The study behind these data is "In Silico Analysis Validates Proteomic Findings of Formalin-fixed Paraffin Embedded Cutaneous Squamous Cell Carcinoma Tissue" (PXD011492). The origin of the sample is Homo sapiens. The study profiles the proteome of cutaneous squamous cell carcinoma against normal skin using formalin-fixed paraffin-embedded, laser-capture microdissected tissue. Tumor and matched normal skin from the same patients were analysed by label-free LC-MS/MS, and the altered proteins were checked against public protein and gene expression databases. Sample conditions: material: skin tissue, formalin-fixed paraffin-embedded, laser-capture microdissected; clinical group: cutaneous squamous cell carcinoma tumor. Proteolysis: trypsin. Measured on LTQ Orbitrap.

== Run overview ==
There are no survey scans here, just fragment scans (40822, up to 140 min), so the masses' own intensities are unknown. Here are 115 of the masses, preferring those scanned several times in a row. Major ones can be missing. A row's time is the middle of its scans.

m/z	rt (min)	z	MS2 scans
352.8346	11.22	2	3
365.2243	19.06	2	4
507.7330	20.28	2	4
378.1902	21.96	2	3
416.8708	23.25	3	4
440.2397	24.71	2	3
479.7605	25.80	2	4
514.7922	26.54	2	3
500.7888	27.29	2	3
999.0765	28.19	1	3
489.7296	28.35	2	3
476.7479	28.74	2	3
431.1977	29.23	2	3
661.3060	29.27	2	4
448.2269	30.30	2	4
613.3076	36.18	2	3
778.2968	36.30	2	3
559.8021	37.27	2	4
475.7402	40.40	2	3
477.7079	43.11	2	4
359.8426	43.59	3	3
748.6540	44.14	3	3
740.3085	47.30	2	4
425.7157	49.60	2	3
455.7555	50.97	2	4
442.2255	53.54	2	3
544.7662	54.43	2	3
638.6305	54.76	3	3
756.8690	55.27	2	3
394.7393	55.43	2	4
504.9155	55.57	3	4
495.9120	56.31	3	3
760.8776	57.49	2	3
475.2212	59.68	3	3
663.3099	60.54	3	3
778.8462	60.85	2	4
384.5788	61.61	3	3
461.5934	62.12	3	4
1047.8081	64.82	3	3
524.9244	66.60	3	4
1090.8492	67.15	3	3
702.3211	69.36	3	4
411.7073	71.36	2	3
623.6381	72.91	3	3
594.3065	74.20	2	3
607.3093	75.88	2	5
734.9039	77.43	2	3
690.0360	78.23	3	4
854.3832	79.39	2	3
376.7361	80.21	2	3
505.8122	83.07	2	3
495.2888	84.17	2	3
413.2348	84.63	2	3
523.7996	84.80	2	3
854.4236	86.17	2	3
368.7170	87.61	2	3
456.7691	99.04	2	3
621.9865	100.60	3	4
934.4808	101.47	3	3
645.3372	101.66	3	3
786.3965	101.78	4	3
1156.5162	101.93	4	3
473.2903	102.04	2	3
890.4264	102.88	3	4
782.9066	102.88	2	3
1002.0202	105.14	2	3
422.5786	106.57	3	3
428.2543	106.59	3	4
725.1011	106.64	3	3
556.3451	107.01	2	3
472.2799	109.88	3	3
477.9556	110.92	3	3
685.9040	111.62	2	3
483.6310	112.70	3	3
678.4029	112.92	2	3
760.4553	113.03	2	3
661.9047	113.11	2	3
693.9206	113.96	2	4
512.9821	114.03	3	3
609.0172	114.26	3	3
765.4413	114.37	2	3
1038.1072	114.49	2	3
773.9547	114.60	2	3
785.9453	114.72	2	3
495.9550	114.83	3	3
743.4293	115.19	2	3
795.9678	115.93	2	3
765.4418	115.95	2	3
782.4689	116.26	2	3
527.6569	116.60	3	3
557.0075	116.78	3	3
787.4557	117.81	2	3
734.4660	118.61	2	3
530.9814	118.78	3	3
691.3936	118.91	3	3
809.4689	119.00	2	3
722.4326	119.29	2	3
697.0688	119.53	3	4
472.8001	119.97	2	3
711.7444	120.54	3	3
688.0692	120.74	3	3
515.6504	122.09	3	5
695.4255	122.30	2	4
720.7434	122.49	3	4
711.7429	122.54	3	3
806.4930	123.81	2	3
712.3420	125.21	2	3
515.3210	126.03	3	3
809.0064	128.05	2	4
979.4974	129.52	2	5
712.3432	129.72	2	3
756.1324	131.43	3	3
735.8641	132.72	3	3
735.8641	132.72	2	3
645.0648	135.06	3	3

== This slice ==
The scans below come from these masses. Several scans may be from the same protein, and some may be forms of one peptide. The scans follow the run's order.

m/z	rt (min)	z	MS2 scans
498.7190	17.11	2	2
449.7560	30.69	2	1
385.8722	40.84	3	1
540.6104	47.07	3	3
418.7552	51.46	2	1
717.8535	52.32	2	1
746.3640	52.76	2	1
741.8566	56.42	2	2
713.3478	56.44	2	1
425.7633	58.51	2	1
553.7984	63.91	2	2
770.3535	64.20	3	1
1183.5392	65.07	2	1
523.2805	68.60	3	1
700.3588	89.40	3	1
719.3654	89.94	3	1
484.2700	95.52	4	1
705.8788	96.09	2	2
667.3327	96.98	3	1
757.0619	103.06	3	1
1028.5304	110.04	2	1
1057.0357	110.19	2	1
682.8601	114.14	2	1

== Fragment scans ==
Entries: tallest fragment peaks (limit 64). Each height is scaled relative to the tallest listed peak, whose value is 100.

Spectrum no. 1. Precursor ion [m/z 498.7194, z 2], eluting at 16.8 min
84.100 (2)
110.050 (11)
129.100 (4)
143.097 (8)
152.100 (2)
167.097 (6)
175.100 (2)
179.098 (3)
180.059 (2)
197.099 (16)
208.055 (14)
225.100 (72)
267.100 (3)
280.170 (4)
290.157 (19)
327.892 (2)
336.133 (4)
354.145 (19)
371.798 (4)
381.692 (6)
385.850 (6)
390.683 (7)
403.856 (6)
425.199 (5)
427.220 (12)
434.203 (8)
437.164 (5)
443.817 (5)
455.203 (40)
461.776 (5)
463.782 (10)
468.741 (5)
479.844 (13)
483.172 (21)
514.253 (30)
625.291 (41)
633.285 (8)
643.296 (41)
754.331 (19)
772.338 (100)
Possible sequences:
1) SHEESHK(me)E | 0.80
2) SHEESHKE(me) | 0.05
Protein: Protein S100-A8 (S100A8, P05109)
Fragment annotation for the first candidate:
* 427.220 = y3+
* 514.253 = y4+
* 643.296 = y5+
* 772.338 = y6+
* 455.203 = y7++
* 225.100 = b2+
* 354.145 = b3+
* 483.172 = b4+
* 425.199 = b7++
* 625.291 = y5-H2O+
* 754.331 = y6-H2O+
* 336.133 = b3-H2O+
* 197.099 = a2+

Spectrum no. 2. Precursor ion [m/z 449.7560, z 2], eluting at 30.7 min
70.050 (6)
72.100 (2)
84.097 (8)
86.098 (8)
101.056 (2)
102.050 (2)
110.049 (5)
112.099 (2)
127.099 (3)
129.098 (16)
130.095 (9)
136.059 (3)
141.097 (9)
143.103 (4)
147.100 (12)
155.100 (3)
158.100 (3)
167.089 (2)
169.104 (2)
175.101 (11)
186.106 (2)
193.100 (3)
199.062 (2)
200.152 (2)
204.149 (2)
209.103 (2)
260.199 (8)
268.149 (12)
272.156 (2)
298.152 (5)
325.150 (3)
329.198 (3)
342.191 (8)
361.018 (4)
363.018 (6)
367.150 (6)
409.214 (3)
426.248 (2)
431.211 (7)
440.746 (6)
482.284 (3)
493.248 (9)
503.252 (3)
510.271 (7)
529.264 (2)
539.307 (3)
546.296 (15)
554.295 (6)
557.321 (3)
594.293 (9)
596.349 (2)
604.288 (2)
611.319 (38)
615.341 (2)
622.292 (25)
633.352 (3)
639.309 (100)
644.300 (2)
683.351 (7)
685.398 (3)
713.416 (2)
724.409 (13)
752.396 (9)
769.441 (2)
Possible sequences: unknown

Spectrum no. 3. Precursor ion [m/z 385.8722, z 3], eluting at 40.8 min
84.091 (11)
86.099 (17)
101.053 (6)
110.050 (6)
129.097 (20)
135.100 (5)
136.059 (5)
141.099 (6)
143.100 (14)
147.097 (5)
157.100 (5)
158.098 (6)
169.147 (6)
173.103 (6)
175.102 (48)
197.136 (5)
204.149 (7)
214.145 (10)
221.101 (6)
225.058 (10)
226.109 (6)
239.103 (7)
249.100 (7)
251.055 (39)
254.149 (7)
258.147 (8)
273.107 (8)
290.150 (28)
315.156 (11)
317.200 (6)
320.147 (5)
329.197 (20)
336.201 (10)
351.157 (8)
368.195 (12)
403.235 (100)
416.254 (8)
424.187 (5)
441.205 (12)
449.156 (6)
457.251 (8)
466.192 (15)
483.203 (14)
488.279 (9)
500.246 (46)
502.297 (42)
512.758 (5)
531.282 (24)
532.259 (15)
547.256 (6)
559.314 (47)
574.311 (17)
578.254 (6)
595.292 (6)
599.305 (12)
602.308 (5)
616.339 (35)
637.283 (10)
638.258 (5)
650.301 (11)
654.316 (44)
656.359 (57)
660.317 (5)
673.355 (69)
Possible sequences: unknown

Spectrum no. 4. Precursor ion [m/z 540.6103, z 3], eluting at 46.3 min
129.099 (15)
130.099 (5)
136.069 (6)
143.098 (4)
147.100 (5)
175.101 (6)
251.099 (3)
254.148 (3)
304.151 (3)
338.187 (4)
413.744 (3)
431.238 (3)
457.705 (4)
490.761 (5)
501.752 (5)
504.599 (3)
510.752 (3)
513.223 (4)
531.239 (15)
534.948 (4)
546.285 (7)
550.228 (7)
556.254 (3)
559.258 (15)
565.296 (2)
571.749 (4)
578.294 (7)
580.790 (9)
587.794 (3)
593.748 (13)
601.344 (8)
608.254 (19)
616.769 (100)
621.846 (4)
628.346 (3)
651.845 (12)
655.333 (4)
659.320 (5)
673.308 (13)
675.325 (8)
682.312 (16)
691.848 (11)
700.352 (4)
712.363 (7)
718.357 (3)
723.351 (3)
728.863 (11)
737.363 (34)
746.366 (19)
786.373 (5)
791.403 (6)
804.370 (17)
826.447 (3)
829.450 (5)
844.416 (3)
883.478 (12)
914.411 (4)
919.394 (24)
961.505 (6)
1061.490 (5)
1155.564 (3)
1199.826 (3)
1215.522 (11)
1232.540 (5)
Possible sequences: unidentified

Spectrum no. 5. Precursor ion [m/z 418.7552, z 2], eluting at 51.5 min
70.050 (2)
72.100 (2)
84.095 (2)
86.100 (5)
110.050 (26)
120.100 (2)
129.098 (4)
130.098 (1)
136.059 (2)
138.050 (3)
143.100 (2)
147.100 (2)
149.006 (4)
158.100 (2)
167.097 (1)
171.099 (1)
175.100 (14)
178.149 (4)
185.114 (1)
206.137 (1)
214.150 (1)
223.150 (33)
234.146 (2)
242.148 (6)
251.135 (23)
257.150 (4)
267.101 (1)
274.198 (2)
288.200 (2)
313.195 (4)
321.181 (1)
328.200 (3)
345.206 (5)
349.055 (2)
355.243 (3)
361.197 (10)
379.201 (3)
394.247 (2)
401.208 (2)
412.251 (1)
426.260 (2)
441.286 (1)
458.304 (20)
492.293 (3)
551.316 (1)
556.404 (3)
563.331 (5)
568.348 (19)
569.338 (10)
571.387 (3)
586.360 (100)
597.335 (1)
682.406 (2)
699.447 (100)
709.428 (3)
Possible sequences:
1) HLQLAVR | 0.98
Protein: Histone H2A type 2-B (H2AC21, Q8IUE6)
Fragment annotation:
* 458.304 = y4+
* 586.360 = y5+
* 699.447 = y6+
* 379.201 = b3+
* 492.293 = b4+
* 563.331 = b5+
* 328.200 = y3-NH3+
* 441.286 = y4-NH3+
* 569.338 = y5-NH3+
* 682.406 = y6-NH3+
* 361.197 = b3-H2O+
* 223.150 = a2+
* 242.148 = int(LQ)
* 412.251 = int(QLAV)

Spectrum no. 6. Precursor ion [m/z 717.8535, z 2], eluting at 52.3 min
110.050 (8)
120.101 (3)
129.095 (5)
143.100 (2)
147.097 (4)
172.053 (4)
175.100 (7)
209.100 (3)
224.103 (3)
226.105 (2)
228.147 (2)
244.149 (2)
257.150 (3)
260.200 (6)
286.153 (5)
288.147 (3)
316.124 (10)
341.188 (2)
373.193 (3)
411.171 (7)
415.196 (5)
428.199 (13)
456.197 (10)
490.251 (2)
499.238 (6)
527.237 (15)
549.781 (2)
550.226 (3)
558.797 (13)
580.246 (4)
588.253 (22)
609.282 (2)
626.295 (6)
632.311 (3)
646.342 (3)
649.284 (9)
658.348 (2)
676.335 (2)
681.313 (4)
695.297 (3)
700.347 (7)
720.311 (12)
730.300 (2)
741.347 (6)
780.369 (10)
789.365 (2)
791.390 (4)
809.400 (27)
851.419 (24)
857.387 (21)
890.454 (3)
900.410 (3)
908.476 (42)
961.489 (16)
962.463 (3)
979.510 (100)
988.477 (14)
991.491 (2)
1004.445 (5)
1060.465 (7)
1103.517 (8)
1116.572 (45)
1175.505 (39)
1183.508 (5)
Possible sequences:
1) GNFHAVYRDDLK | 0.99
Protein: Protein S100-A8 (S100A8, P05109)
Fragment annotation:
* 260.200 = y2+
* 490.251 = y4+
* 646.342 = y5+
* 809.400 = y6+
* 908.476 = y7+
* 979.510 = y8+
* 1116.572 = y9+
* 558.797 = y9++
* 456.197 = b4+
* 527.237 = b5+
* 626.295 = b6+
* 789.365 = b7+
* 1175.505 = b10+
* 588.253 = b10++
* 791.390 = y6-H2O+
* 890.454 = y7-H2O+
* 961.489 = y8-H2O+
* 549.781 = y9-H2O++
* 609.282 = b6-NH3+
* 428.199 = a4+
* 499.238 = a5+
* 209.100 = int(HA)

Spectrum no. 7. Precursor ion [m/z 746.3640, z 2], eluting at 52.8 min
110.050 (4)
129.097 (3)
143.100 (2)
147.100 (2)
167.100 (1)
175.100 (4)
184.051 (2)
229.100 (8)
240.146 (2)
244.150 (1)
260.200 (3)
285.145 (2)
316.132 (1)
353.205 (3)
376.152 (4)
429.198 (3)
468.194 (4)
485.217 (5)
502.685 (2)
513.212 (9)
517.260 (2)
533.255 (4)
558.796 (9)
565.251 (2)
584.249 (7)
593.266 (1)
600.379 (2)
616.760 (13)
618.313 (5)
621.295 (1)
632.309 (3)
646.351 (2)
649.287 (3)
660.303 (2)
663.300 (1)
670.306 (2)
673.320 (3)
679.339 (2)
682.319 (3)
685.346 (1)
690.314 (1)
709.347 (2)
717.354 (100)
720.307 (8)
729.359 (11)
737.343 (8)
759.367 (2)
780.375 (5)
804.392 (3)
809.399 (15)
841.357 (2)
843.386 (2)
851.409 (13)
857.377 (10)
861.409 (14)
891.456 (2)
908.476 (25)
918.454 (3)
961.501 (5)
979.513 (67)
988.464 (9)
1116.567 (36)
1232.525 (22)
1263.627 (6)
Against scan 6, this peptide measures about 57.02 Da heavier. Recurring here: that scan's y2+, y5+, y6+, y7+, y8+, y9+ and y9++. Moved by the same mass, divided by the ion's charge: that scan's b4+ to 513.212, b5+ to 584.249, b10+ to 1232.525, b10++ to 616.760.
Possible sequences:
1) (cam)-GNFHAVYRDDLK | 0.65
Protein: Protein S100-A8 (S100A8, P05109), if the peptide is right
Fragment annotation:
* 260.200 = y2+
* 646.351 = y5+
* 809.399 = y6+
* 908.476 = y7+
* 979.513 = y8+
* 1116.567 = y9+
* 558.796 = y9++
* 1263.627 = y10+
* 376.152 = b3+
* 513.212 = b4+
* 584.249 = b5+
* 1232.525 = b10+
* 616.760 = b10++
* 673.320 = b11++
* 891.456 = y7-NH3+
* 961.501 = y8-H2O+

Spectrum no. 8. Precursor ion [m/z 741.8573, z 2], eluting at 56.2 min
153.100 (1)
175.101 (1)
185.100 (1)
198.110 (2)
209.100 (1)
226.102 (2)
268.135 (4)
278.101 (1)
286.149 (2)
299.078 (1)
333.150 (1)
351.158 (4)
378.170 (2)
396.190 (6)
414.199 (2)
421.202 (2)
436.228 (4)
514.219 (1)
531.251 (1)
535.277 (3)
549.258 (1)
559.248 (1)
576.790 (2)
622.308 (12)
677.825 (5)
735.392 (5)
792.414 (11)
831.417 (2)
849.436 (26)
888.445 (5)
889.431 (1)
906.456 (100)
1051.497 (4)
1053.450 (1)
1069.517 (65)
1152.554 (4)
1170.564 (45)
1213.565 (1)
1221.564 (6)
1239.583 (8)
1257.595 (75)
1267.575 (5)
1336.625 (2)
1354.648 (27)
Possible sequences:
1) (cam)-APSTYGGGLSVSSSR | 0.85
Protein: Keratin, type I cytoskeletal 14 (KRT14, P02533) (or a close relative)
Fragment annotation:
* 535.277 = y5+
* 622.308 = y6+
* 735.392 = y7+
* 792.414 = y8+
* 849.436 = y9+
* 906.456 = y10+
* 1069.517 = y11+
* 1170.564 = y12+
* 1257.595 = y13+
* 1354.648 = y14+
* 677.825 = y14++
* 414.199 = b4+
* 1221.564 = b13+
* 831.417 = y9-H2O+
* 888.445 = y10-H2O+
* 889.431 = y10-NH3+
* 1051.497 = y11-H2O+
* 1152.554 = y12-H2O+
* 1239.583 = y13-H2O+
* 559.248 = b5-H2O+

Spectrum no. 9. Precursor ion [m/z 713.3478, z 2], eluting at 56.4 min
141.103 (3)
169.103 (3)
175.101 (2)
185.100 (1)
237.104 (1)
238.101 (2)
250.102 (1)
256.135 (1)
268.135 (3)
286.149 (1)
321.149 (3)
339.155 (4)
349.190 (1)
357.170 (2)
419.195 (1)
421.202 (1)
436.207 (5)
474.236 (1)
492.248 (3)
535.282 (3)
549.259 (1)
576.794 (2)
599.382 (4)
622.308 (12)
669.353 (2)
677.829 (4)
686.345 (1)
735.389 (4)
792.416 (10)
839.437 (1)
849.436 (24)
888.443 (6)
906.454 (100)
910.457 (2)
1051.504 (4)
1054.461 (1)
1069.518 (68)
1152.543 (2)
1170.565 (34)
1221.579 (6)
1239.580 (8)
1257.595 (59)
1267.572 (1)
Compared with scan 8, the neutral mass is about 57.02 Da lighter. Recurring here: scan 8's y7+, y8+, y9+, y10+, y11+, y12+, y13+ and y14++. Shifted by that mass: that scan's b4+ to 357.170.
Possible sequences:
1) APSTYGGGLSVSSSR | 0.99
Protein: Keratin, type I cytoskeletal 14 (KRT14, P02533) (or a close relative)
Fragment annotation:
* 436.207 = y4+
* 535.282 = y5+
* 622.308 = y6+
* 735.389 = y7+
* 792.416 = y8+
* 849.436 = y9+
* 906.454 = y10+
* 1069.518 = y11+
* 1170.565 = y12+
* 1257.595 = y13+
* 677.829 = y14++
* 357.170 = b4+
* 888.443 = y10-H2O+
* 1051.504 = y11-H2O+
* 1152.543 = y12-H2O+
* 1239.580 = y13-H2O+
* 141.103 = a2+

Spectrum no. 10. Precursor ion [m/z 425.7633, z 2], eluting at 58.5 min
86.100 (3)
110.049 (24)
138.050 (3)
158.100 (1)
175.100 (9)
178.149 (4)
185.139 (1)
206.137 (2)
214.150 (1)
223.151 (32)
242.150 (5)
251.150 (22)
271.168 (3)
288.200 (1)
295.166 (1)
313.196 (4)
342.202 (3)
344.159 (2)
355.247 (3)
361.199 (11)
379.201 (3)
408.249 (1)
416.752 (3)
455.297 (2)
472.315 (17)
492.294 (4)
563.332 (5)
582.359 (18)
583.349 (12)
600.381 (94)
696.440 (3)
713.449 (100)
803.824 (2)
Possible sequences: none found

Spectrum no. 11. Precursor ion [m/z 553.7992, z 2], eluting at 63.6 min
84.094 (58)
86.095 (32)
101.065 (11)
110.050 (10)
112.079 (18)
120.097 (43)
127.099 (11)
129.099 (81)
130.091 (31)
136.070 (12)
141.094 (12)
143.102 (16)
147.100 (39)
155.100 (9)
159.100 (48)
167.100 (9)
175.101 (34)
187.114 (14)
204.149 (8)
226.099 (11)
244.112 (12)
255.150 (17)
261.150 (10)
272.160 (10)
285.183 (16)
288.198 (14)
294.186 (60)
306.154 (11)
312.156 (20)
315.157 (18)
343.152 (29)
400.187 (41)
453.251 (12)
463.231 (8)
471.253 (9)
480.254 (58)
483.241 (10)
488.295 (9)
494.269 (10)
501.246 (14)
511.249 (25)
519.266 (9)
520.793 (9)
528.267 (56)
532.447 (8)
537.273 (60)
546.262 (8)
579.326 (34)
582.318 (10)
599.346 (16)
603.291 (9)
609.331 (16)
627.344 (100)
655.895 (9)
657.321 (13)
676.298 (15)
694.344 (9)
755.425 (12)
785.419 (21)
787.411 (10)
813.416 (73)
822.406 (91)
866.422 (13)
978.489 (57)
Possible sequences:
1) KK(fo)GADVWFK | 0.90
Protein: Protein S100-A8 (S100A8, P05109)
Fragment annotation:
* 294.186 = y2+
* 480.254 = y3+
* 579.326 = y4+
* 694.344 = y5+
* 822.406 = y7+
* 978.489 = y8+
* 528.267 = b5+
* 627.344 = b6+
* 813.416 = b7+
* 463.231 = y3-NH3+
* 511.249 = b5-NH3+
* 609.331 = b6-H2O+
* 599.346 = a6+
* 785.419 = a7+

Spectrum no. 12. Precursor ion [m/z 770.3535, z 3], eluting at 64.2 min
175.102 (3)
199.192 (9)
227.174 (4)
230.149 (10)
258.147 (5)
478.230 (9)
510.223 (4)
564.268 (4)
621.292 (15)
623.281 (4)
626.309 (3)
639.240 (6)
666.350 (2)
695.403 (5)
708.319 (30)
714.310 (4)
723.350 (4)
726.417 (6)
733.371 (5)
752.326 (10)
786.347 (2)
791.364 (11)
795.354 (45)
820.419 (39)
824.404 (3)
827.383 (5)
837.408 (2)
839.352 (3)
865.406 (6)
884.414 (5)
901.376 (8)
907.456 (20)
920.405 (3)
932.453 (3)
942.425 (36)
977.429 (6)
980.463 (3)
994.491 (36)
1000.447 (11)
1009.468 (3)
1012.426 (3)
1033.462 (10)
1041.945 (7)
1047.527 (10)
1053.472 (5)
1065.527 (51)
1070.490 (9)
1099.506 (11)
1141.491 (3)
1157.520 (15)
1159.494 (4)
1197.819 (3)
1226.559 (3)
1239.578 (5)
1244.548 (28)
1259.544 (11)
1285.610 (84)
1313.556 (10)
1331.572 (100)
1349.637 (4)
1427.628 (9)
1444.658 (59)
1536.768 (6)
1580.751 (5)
Possible sequences:
1) LLEGEDAHLSSSQFSSGSQSSR | 0.99
Protein: Keratin, type I cytoskeletal 14 (KRT14, P02533) (or a close relative)
Fragment annotation:
* 564.268 = y5+
* 621.292 = y6+
* 708.319 = y7+
* 795.354 = y8+
* 942.425 = y9+
* 1070.490 = y10+
* 1157.520 = y11+
* 1244.548 = y12+
* 1331.572 = y13+
* 1444.658 = y14+
* 791.364 = y15++
* 884.414 = y17++
* 977.429 = y19++
* 1041.945 = y20++
* 227.174 = b2+
* 865.406 = b8+
* 1065.527 = b10+
* 1239.578 = b12+
* 1053.472 = y10-NH3+
* 1226.559 = y12-H2O+
* 1313.556 = y13-H2O+
* 1427.628 = y14-NH3+
* 714.310 = y14-NH3++
* 1047.527 = b10-H2O+
* 1349.637 = b13-H2O+
* 837.408 = a8+

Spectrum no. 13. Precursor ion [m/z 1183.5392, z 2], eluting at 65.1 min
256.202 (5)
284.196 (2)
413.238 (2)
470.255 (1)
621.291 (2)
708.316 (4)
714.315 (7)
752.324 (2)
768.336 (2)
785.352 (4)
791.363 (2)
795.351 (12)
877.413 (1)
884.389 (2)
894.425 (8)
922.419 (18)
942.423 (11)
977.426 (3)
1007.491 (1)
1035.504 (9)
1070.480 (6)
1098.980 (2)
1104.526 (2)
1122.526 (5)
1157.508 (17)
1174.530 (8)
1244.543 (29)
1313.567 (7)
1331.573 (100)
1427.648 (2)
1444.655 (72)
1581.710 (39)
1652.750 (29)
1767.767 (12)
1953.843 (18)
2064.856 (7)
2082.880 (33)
Against scan 12, this peptide measures about 57.03 Da heavier. The peaks in common include scan 12's y9+, y10+, y11+, y12+, y13+, y14+, y15++ and y19++. Moved by the same mass: scan 12's b2+ to 284.196, b8+ to 922.419.
Possible sequences:
1) (cam)-LLEGEDAHLSSSQFSSGSQSSR | 0.65
Protein: Keratin, type I cytoskeletal 14 (KRT14, P02533) (or a close relative), if the peptide is right
Fragment annotation:
* 621.291 = y6+
* 708.316 = y7+
* 795.351 = y8+
* 942.423 = y9+
* 1070.480 = y10+
* 1157.508 = y11+
* 1244.543 = y12+
* 1331.573 = y13+
* 1444.655 = y14+
* 1581.710 = y15+
* 791.363 = y15++
* 1652.750 = y16+
* 1767.767 = y17+
* 884.389 = y17++
* 1953.843 = y19+
* 977.426 = y19++
* 2082.880 = y20+
* 284.196 = b2+
* 413.238 = b3+
* 470.255 = b4+
* 785.352 = b7+
* 922.419 = b8+
* 1035.504 = b9+
* 1122.526 = b10+
* 1313.567 = y13-H2O+
* 1427.648 = y14-NH3+
* 714.315 = y14-NH3++
* 2064.856 = y20-H2O+
* 1104.526 = b10-H2O+
* 256.202 = a2+
* 894.425 = a8+
* 1174.530 = precursor-H2O++

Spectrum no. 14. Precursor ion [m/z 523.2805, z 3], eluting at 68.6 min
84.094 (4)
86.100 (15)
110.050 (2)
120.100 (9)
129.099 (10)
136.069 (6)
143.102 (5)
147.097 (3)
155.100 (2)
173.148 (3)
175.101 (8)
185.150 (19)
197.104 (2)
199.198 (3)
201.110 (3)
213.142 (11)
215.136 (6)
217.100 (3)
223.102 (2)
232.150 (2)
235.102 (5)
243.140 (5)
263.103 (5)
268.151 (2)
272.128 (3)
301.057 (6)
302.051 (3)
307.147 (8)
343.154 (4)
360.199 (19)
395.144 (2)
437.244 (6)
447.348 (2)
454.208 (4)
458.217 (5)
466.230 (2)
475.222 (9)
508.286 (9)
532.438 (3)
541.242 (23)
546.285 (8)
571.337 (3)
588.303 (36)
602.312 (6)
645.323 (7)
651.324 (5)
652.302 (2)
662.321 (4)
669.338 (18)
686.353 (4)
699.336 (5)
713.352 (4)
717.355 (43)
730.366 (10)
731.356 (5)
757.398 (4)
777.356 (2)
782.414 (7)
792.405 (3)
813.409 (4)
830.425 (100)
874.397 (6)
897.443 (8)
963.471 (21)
Possible sequences:
1) YSLIKGNFHAVYR | 0.90
Protein: Protein S100-A8 (S100A8, P05109)
Fragment annotation:
* 437.244 = y3+
* 508.286 = y4+
* 792.405 = y6+
* 963.471 = y8+
* 546.285 = y9++
* 223.102 = a2+
Looks chimeric with: FDIKSFC(cam)K/2 at m/z 522.76, with y3+ 454.208, y4+ 541.242, y6+ 782.414, y7+ 897.443

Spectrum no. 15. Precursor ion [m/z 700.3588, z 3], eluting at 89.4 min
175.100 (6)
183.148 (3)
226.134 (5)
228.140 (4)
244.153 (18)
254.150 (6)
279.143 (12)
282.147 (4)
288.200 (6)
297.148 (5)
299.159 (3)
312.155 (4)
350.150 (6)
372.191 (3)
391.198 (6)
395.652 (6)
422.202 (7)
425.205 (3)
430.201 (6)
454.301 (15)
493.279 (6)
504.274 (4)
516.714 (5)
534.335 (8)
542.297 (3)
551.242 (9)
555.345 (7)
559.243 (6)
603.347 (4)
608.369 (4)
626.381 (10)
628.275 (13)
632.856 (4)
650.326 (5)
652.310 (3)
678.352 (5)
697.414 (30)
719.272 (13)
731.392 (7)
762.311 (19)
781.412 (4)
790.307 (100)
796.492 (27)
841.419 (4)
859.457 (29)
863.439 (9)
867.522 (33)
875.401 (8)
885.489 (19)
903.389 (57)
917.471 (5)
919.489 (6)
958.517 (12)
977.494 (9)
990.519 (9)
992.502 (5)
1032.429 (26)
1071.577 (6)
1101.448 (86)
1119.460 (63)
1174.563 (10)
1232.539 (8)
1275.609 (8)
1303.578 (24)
Possible sequences:
1) RGTDEC(cam)AIESIAVAATPIPK | 0.99
Protein: Dipeptidyl peptidase 1 (CTSC, P53634)
Fragment annotation:
* 454.301 = y4+
* 555.345 = y5+
* 626.381 = y6+
* 697.414 = y7+
* 796.492 = y8+
* 867.522 = y9+
* 430.201 = b4+
* 559.243 = b5+
* 719.272 = b6+
* 790.307 = b7+
* 395.652 = b7++
* 903.389 = b8+
* 1032.429 = b9+
* 516.714 = b9++
* 1119.460 = b10+
* 1232.539 = b11+
* 1303.578 = b12+
* 608.369 = y6-H2O+
* 1101.448 = b10-H2O+
* 762.311 = a7+
* 875.401 = a8+

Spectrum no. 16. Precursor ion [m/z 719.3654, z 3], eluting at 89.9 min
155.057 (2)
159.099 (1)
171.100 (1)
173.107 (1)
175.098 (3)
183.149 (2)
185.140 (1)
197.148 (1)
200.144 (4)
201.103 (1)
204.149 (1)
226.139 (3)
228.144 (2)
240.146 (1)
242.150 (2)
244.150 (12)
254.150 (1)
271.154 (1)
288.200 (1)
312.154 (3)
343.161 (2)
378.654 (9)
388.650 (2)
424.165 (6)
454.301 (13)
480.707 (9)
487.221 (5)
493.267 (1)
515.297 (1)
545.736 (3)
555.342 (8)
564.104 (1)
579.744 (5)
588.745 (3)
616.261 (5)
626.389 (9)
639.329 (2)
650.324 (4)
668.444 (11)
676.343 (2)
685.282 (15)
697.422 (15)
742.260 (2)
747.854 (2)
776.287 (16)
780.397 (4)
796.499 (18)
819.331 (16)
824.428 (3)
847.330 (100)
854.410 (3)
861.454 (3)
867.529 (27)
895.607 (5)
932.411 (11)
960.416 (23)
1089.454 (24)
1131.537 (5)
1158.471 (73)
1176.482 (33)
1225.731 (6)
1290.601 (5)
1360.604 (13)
Relative to scan 15, the neutral mass is about 57.02 Da heavier. Recurring here: scan 15's y4+, y5+, y6+, y7+, y8+ and y9+. Moved by the same mass, divided by the ion's charge: scan 15's b4+ to 487.221, b5+ to 616.261, b6+ to 776.287, b7+ to 847.330, b7++ to 424.165.
Possible sequences:
1) (cam)-RGTDEC(cam)AIESIAVAATPIPK | 0.60
2) RGTD(cam)EC(cam)AIESIAVAATPIPK | 0.05
Protein: Dipeptidyl peptidase 1 (CTSC, P53634), if the peptide is right
Fragment annotation for the first candidate:
* 454.301 = y4+
* 555.342 = y5+
* 626.389 = y6+
* 697.422 = y7+
* 796.499 = y8+
* 867.529 = y9+
* 271.154 = b2+
* 487.221 = b4+
* 616.261 = b5+
* 776.287 = b6+
* 388.650 = b6++
* 847.330 = b7+
* 424.165 = b7++
* 960.416 = b8+
* 480.707 = b8++
* 1089.454 = b9+
* 1176.482 = b10+
* 588.745 = b10++
* 1360.604 = b12+
* 1158.471 = b10-H2O+
* 579.744 = b10-H2O++
* 819.331 = a7+
* 932.411 = a8+
* 242.150 = int(AVA)

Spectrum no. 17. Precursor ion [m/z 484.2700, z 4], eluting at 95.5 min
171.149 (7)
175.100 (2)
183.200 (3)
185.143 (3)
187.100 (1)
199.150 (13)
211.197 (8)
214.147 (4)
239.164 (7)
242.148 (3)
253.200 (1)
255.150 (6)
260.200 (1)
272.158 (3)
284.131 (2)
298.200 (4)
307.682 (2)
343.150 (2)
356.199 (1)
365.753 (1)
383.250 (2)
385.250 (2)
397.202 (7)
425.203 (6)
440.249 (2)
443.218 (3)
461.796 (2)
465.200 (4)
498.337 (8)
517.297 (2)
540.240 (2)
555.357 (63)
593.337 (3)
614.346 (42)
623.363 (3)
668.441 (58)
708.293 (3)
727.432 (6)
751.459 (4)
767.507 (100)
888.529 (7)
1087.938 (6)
Possible sequences:
1) (cam)-ALNSIIDVYHKYSLIK | 0.40
Protein: Protein S100-A8 (S100A8, P05109), if the peptide is right
Fragment annotation:
* 260.200 = y2+
* 751.459 = y6+
* 888.529 = y7+
* 242.148 = b2+
* 356.199 = b3+
* 443.218 = b4+
* 517.297 = y8-H2O++

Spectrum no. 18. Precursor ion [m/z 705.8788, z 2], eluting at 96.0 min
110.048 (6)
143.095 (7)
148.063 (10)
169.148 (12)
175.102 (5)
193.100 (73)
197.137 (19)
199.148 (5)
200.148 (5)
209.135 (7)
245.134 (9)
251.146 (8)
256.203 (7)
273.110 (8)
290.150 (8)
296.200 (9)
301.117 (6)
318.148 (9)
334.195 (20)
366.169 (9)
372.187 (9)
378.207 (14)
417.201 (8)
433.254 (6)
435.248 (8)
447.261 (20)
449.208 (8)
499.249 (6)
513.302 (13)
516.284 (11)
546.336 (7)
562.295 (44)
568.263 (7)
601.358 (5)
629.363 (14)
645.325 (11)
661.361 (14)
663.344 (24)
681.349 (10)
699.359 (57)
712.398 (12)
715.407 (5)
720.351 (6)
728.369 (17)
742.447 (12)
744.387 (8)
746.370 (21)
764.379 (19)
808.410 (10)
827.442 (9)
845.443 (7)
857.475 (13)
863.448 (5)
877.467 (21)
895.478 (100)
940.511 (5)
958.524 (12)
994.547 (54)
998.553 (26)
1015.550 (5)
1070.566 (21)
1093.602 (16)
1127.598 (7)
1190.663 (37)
Possible sequences:
1) (cam)-YPVVPVHLDTTI | 0.90
Protein: Eosinophil cationic protein (RNASE3, P12724)
Fragment annotation:
* 334.195 = y3+
* 562.295 = y5+
* 699.359 = y6+
* 895.478 = y8+
* 994.547 = y9+
* 1093.602 = y10+
* 1190.663 = y11+
* 318.148 = b2+
* 516.284 = b4+
* 712.398 = b6+
* 681.349 = y6-H2O+
* 877.467 = y8-H2O+
* 193.100 = a1+
* 290.150 = a2+
* 251.146 = int(HL)
* 433.254 = int(VPVH)
* 663.344 = int(PVHLDT)

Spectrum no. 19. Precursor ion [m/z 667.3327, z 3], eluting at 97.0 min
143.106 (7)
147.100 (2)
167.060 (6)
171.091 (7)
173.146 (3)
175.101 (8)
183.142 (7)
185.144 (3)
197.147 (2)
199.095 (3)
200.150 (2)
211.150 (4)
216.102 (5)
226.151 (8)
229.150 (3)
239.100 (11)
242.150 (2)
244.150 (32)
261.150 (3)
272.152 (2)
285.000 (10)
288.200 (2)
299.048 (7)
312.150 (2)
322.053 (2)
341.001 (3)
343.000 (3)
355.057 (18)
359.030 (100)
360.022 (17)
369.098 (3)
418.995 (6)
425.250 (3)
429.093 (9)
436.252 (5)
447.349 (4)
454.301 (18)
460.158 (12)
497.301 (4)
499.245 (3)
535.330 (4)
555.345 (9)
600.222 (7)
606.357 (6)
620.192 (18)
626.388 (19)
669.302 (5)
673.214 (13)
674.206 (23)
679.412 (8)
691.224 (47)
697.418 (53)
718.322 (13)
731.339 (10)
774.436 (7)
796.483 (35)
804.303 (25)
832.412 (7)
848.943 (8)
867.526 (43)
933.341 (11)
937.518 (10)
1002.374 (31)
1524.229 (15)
Relative to scan 15, the neutral mass is about 99.08 Da lighter. Shared peaks include scan 15's y4+, y5+, y6+, y7+, y8+ and y9+. Shifted by that mass: scan 15's b5+ to 460.158 (b4+ here), b6+ to 620.192 (b5+ here), b7+ to 691.224 (b6+ here), b8+ to 804.303 (b7+ here), b9+ to 933.341 (b8+ here).
Possible sequences:
1) (cam)-GTDEC(cam)AIESIAVAATPIPK | 0.70
Protein: Dipeptidyl peptidase 1 (CTSC, P53634), if the peptide is right
Fragment annotation:
* 454.301 = y4+
* 555.345 = y5+
* 626.388 = y6+
* 697.418 = y7+
* 796.483 = y8+
* 867.526 = y9+
* 216.102 = b2+
* 460.158 = b4+
* 620.192 = b5+
* 691.224 = b6+
* 804.303 = b7+
* 933.341 = b8+
* 226.151 = y2-H2O+
* 679.412 = y7-H2O+
* 673.214 = b6-H2O+
* 1002.374 = b9-H2O+
* 242.150 = int(AVA)

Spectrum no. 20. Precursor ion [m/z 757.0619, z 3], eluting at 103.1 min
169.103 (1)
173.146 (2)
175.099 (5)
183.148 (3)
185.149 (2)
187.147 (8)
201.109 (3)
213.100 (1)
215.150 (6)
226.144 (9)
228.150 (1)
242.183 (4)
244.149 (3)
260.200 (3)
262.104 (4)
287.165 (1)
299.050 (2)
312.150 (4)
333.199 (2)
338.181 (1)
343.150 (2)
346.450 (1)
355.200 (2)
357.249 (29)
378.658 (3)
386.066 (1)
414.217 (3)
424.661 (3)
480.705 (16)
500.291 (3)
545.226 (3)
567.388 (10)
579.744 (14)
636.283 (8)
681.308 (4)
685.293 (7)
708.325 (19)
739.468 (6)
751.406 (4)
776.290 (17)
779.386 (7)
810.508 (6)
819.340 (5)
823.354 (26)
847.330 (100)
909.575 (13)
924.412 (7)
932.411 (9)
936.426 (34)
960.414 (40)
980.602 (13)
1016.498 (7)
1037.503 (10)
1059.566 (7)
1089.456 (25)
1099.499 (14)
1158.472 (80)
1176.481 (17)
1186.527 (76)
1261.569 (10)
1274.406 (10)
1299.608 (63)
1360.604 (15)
Possible sequences:
1) (cam)-RGTDEC(cam)AIESIAVAATPIPKL | 0.65
2) RGTDE(cam)C(cam)AIESIAVAATPIPKL | 0.05
Protein: Dipeptidyl peptidase 1 (CTSC, P53634), if the peptide is right
Fragment annotation for the first candidate:
* 260.200 = y2+
* 357.249 = y3+
* 567.388 = y5+
* 739.468 = y7+
* 810.508 = y8+
* 909.575 = y9+
* 980.602 = y10+
* 776.290 = b6+
* 847.330 = b7+
* 960.414 = b8+
* 480.705 = b8++
* 1089.456 = b9+
* 545.226 = b9++
* 1176.481 = b10+
* 1360.604 = b12+
* 242.183 = y2-H2O+
* 1158.472 = b10-H2O+
* 579.744 = b10-H2O++
* 636.283 = b11-H2O++
* 819.340 = a7+
* 751.406 = precursor-NH3+++

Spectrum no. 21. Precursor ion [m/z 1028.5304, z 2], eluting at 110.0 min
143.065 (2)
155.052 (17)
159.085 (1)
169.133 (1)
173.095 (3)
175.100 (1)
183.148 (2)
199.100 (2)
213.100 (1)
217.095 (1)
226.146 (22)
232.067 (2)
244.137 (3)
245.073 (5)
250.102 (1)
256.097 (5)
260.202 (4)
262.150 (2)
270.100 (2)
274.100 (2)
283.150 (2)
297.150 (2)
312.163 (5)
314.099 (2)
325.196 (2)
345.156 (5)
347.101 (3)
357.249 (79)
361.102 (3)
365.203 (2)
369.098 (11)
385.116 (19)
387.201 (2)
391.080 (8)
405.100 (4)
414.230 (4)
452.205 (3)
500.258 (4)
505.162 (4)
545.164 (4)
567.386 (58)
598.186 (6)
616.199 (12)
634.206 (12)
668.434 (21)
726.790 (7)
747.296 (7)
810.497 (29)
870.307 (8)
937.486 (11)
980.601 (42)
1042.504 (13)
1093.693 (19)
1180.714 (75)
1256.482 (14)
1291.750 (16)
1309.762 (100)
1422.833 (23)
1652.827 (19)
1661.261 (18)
Possible sequences:
1) GTDEC(cam)AIESIAVAATPIPKL | 0.99
Protein: Dipeptidyl peptidase 1 (CTSC, P53634)
Fragment annotation:
* 260.202 = y2+
* 357.249 = y3+
* 567.386 = y5+
* 668.434 = y6+
* 810.497 = y8+
* 980.601 = y10+
* 1093.693 = y11+
* 1180.714 = y12+
* 1309.762 = y13+
* 1422.833 = y14+
* 274.100 = b3+
* 634.206 = b6+
* 747.296 = b7+
* 1291.750 = y13-H2O+
* 256.097 = b3-H2O+
* 545.164 = b5-H2O+
* 616.199 = b6-H2O+
* 245.073 = int(DE)
* 345.156 = int(C(cam)AI)

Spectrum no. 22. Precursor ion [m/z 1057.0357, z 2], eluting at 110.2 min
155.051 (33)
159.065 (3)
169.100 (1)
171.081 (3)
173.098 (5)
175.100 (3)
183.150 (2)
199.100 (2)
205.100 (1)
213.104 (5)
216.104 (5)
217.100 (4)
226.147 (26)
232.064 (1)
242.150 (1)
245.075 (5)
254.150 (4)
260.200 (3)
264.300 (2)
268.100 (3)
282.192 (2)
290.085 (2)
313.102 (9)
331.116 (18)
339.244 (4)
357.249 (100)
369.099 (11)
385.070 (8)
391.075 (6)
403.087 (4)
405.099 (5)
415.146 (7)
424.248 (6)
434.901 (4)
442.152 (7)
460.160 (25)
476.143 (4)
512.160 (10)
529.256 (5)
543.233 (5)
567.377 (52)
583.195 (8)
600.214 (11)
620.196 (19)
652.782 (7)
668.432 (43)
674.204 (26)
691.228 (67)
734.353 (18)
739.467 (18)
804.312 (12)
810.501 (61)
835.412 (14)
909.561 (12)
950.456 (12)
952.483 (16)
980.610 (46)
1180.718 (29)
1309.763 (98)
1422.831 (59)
Against scan 21, this peptide measures about 57.01 Da heavier. The peaks in common include scan 21's y3+, y5+, y6+, y8+, y10+, y12+, y13+ and y14+. Shifted by that mass: scan 21's b3+ to 331.116, b6+ to 691.228, b7+ to 804.312.
Possible sequences:
1) (cam)-GTDEC(cam)AIESIAVAATPIPKL | 0.65
Protein: Dipeptidyl peptidase 1 (CTSC, P53634), if the peptide is right
Fragment annotation:
* 260.200 = y2+
* 357.249 = y3+
* 567.377 = y5+
* 668.432 = y6+
* 739.467 = y7+
* 810.501 = y8+
* 909.561 = y9+
* 980.610 = y10+
* 1180.718 = y12+
* 1309.763 = y13+
* 1422.831 = y14+
* 331.116 = b3+
* 460.160 = b4+
* 620.196 = b5+
* 691.228 = b6+
* 804.312 = b7+
* 442.152 = b4-H2O+
* 242.150 = int(AVA)
* 245.075 = int(DE)
* 476.143 = int(DEC(cam)A)

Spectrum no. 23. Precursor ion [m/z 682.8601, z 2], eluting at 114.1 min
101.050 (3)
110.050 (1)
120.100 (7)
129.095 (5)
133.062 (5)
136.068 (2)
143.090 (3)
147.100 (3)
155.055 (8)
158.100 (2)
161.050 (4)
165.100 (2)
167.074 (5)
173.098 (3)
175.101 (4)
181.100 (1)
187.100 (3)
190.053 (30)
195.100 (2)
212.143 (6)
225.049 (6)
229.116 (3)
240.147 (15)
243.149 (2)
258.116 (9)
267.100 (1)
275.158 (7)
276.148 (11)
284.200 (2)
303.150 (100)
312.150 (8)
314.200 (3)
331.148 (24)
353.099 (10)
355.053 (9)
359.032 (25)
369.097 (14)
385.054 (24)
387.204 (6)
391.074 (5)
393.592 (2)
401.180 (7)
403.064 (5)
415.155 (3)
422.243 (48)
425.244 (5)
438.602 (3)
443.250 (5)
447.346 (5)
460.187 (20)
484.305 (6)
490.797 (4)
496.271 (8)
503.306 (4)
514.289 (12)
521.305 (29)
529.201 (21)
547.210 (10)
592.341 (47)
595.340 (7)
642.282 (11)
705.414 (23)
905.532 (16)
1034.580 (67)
Possible sequences:
1) (cam)-C(cam)IESLIAVFQK | 0.75
Protein: Protein S100-A11 (S100A11, P31949), if the peptide is right
Fragment annotation:
* 422.243 = y3+
* 521.305 = y4+
* 592.341 = y5+
* 705.414 = y6+
* 905.532 = y8+
* 1034.580 = y9+
* 331.148 = b2+
* 460.187 = b3+
* 547.210 = b4+
* 529.201 = b4-H2O+
* 642.282 = b5-H2O+
* 303.150 = a2+
* 443.250 = int(IESL)

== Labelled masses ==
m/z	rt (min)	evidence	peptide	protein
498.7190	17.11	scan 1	SHEESHK(me)E (site uncertain)	S100A8
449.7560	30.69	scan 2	no label	-
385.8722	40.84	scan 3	no label	-
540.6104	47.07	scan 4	no label	-
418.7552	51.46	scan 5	HLQLAVR	H2AC21
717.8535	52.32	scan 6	GNFHAVYRDDLK	S100A8
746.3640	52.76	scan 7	(cam)-GNFHAVYRDDLK (uncertain)	S100A8, if the peptide is right
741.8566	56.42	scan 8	(cam)-APSTYGGGLSVSSSR	KRT14 (or a close relative)
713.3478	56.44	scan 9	APSTYGGGLSVSSSR	KRT14 (or a close relative)
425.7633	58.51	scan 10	no label	-
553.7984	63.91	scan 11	KK(fo)GADVWFK	S100A8
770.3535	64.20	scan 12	LLEGEDAHLSSSQFSSGSQSSR	KRT14 (or a close relative)
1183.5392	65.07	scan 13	(cam)-LLEGEDAHLSSSQFSSGSQSSR (uncertain)	KRT14 (or a close relative), if the peptide is right
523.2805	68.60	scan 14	YSLIKGNFHAVYR	S100A8
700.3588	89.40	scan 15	RGTDEC(cam)AIESIAVAATPIPK	CTSC
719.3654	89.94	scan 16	(cam)-RGTDEC(cam)AIESIAVAATPIPK (uncertain)	CTSC, if the peptide is right
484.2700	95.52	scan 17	(cam)-ALNSIIDVYHKYSLIK (only a guess)	S100A8, if the peptide is right
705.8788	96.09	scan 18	(cam)-YPVVPVHLDTTI	RNASE3
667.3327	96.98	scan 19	(cam)-GTDEC(cam)AIESIAVAATPIPK (uncertain)	CTSC, if the peptide is right
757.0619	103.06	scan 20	(cam)-RGTDEC(cam)AIESIAVAATPIPKL (uncertain)	CTSC, if the peptide is right
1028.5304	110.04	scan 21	GTDEC(cam)AIESIAVAATPIPKL	CTSC
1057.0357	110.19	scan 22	(cam)-GTDEC(cam)AIESIAVAATPIPKL (uncertain)	CTSC, if the peptide is right
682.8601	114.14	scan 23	(cam)-C(cam)IESLIAVFQK (uncertain)	S100A11, if the peptide is right

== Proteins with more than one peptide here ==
- Scans 1, 6, 11 and 14: 4 peptides of Protein S100-A8 (S100A8, P05109). These scans cover residues 19-35, 48-56 and 86-93 of its 93 residues. Scans 7 and 17 may belong here too.
- Scans 8, 9 and 12: 2 peptides of Keratin, type I cytoskeletal 14 (KRT14, P02533). These scans cover residues 42-56 and 418-439 of its 472 residues. Scan 13 may belong here too.
- Scans 15 and 21: 2 peptides of Dipeptidyl peptidase 1 (CTSC, P53634). These scans cover residues 443-463 of its 463 residues. Scans 16, 19, 20 and 22 may belong here too.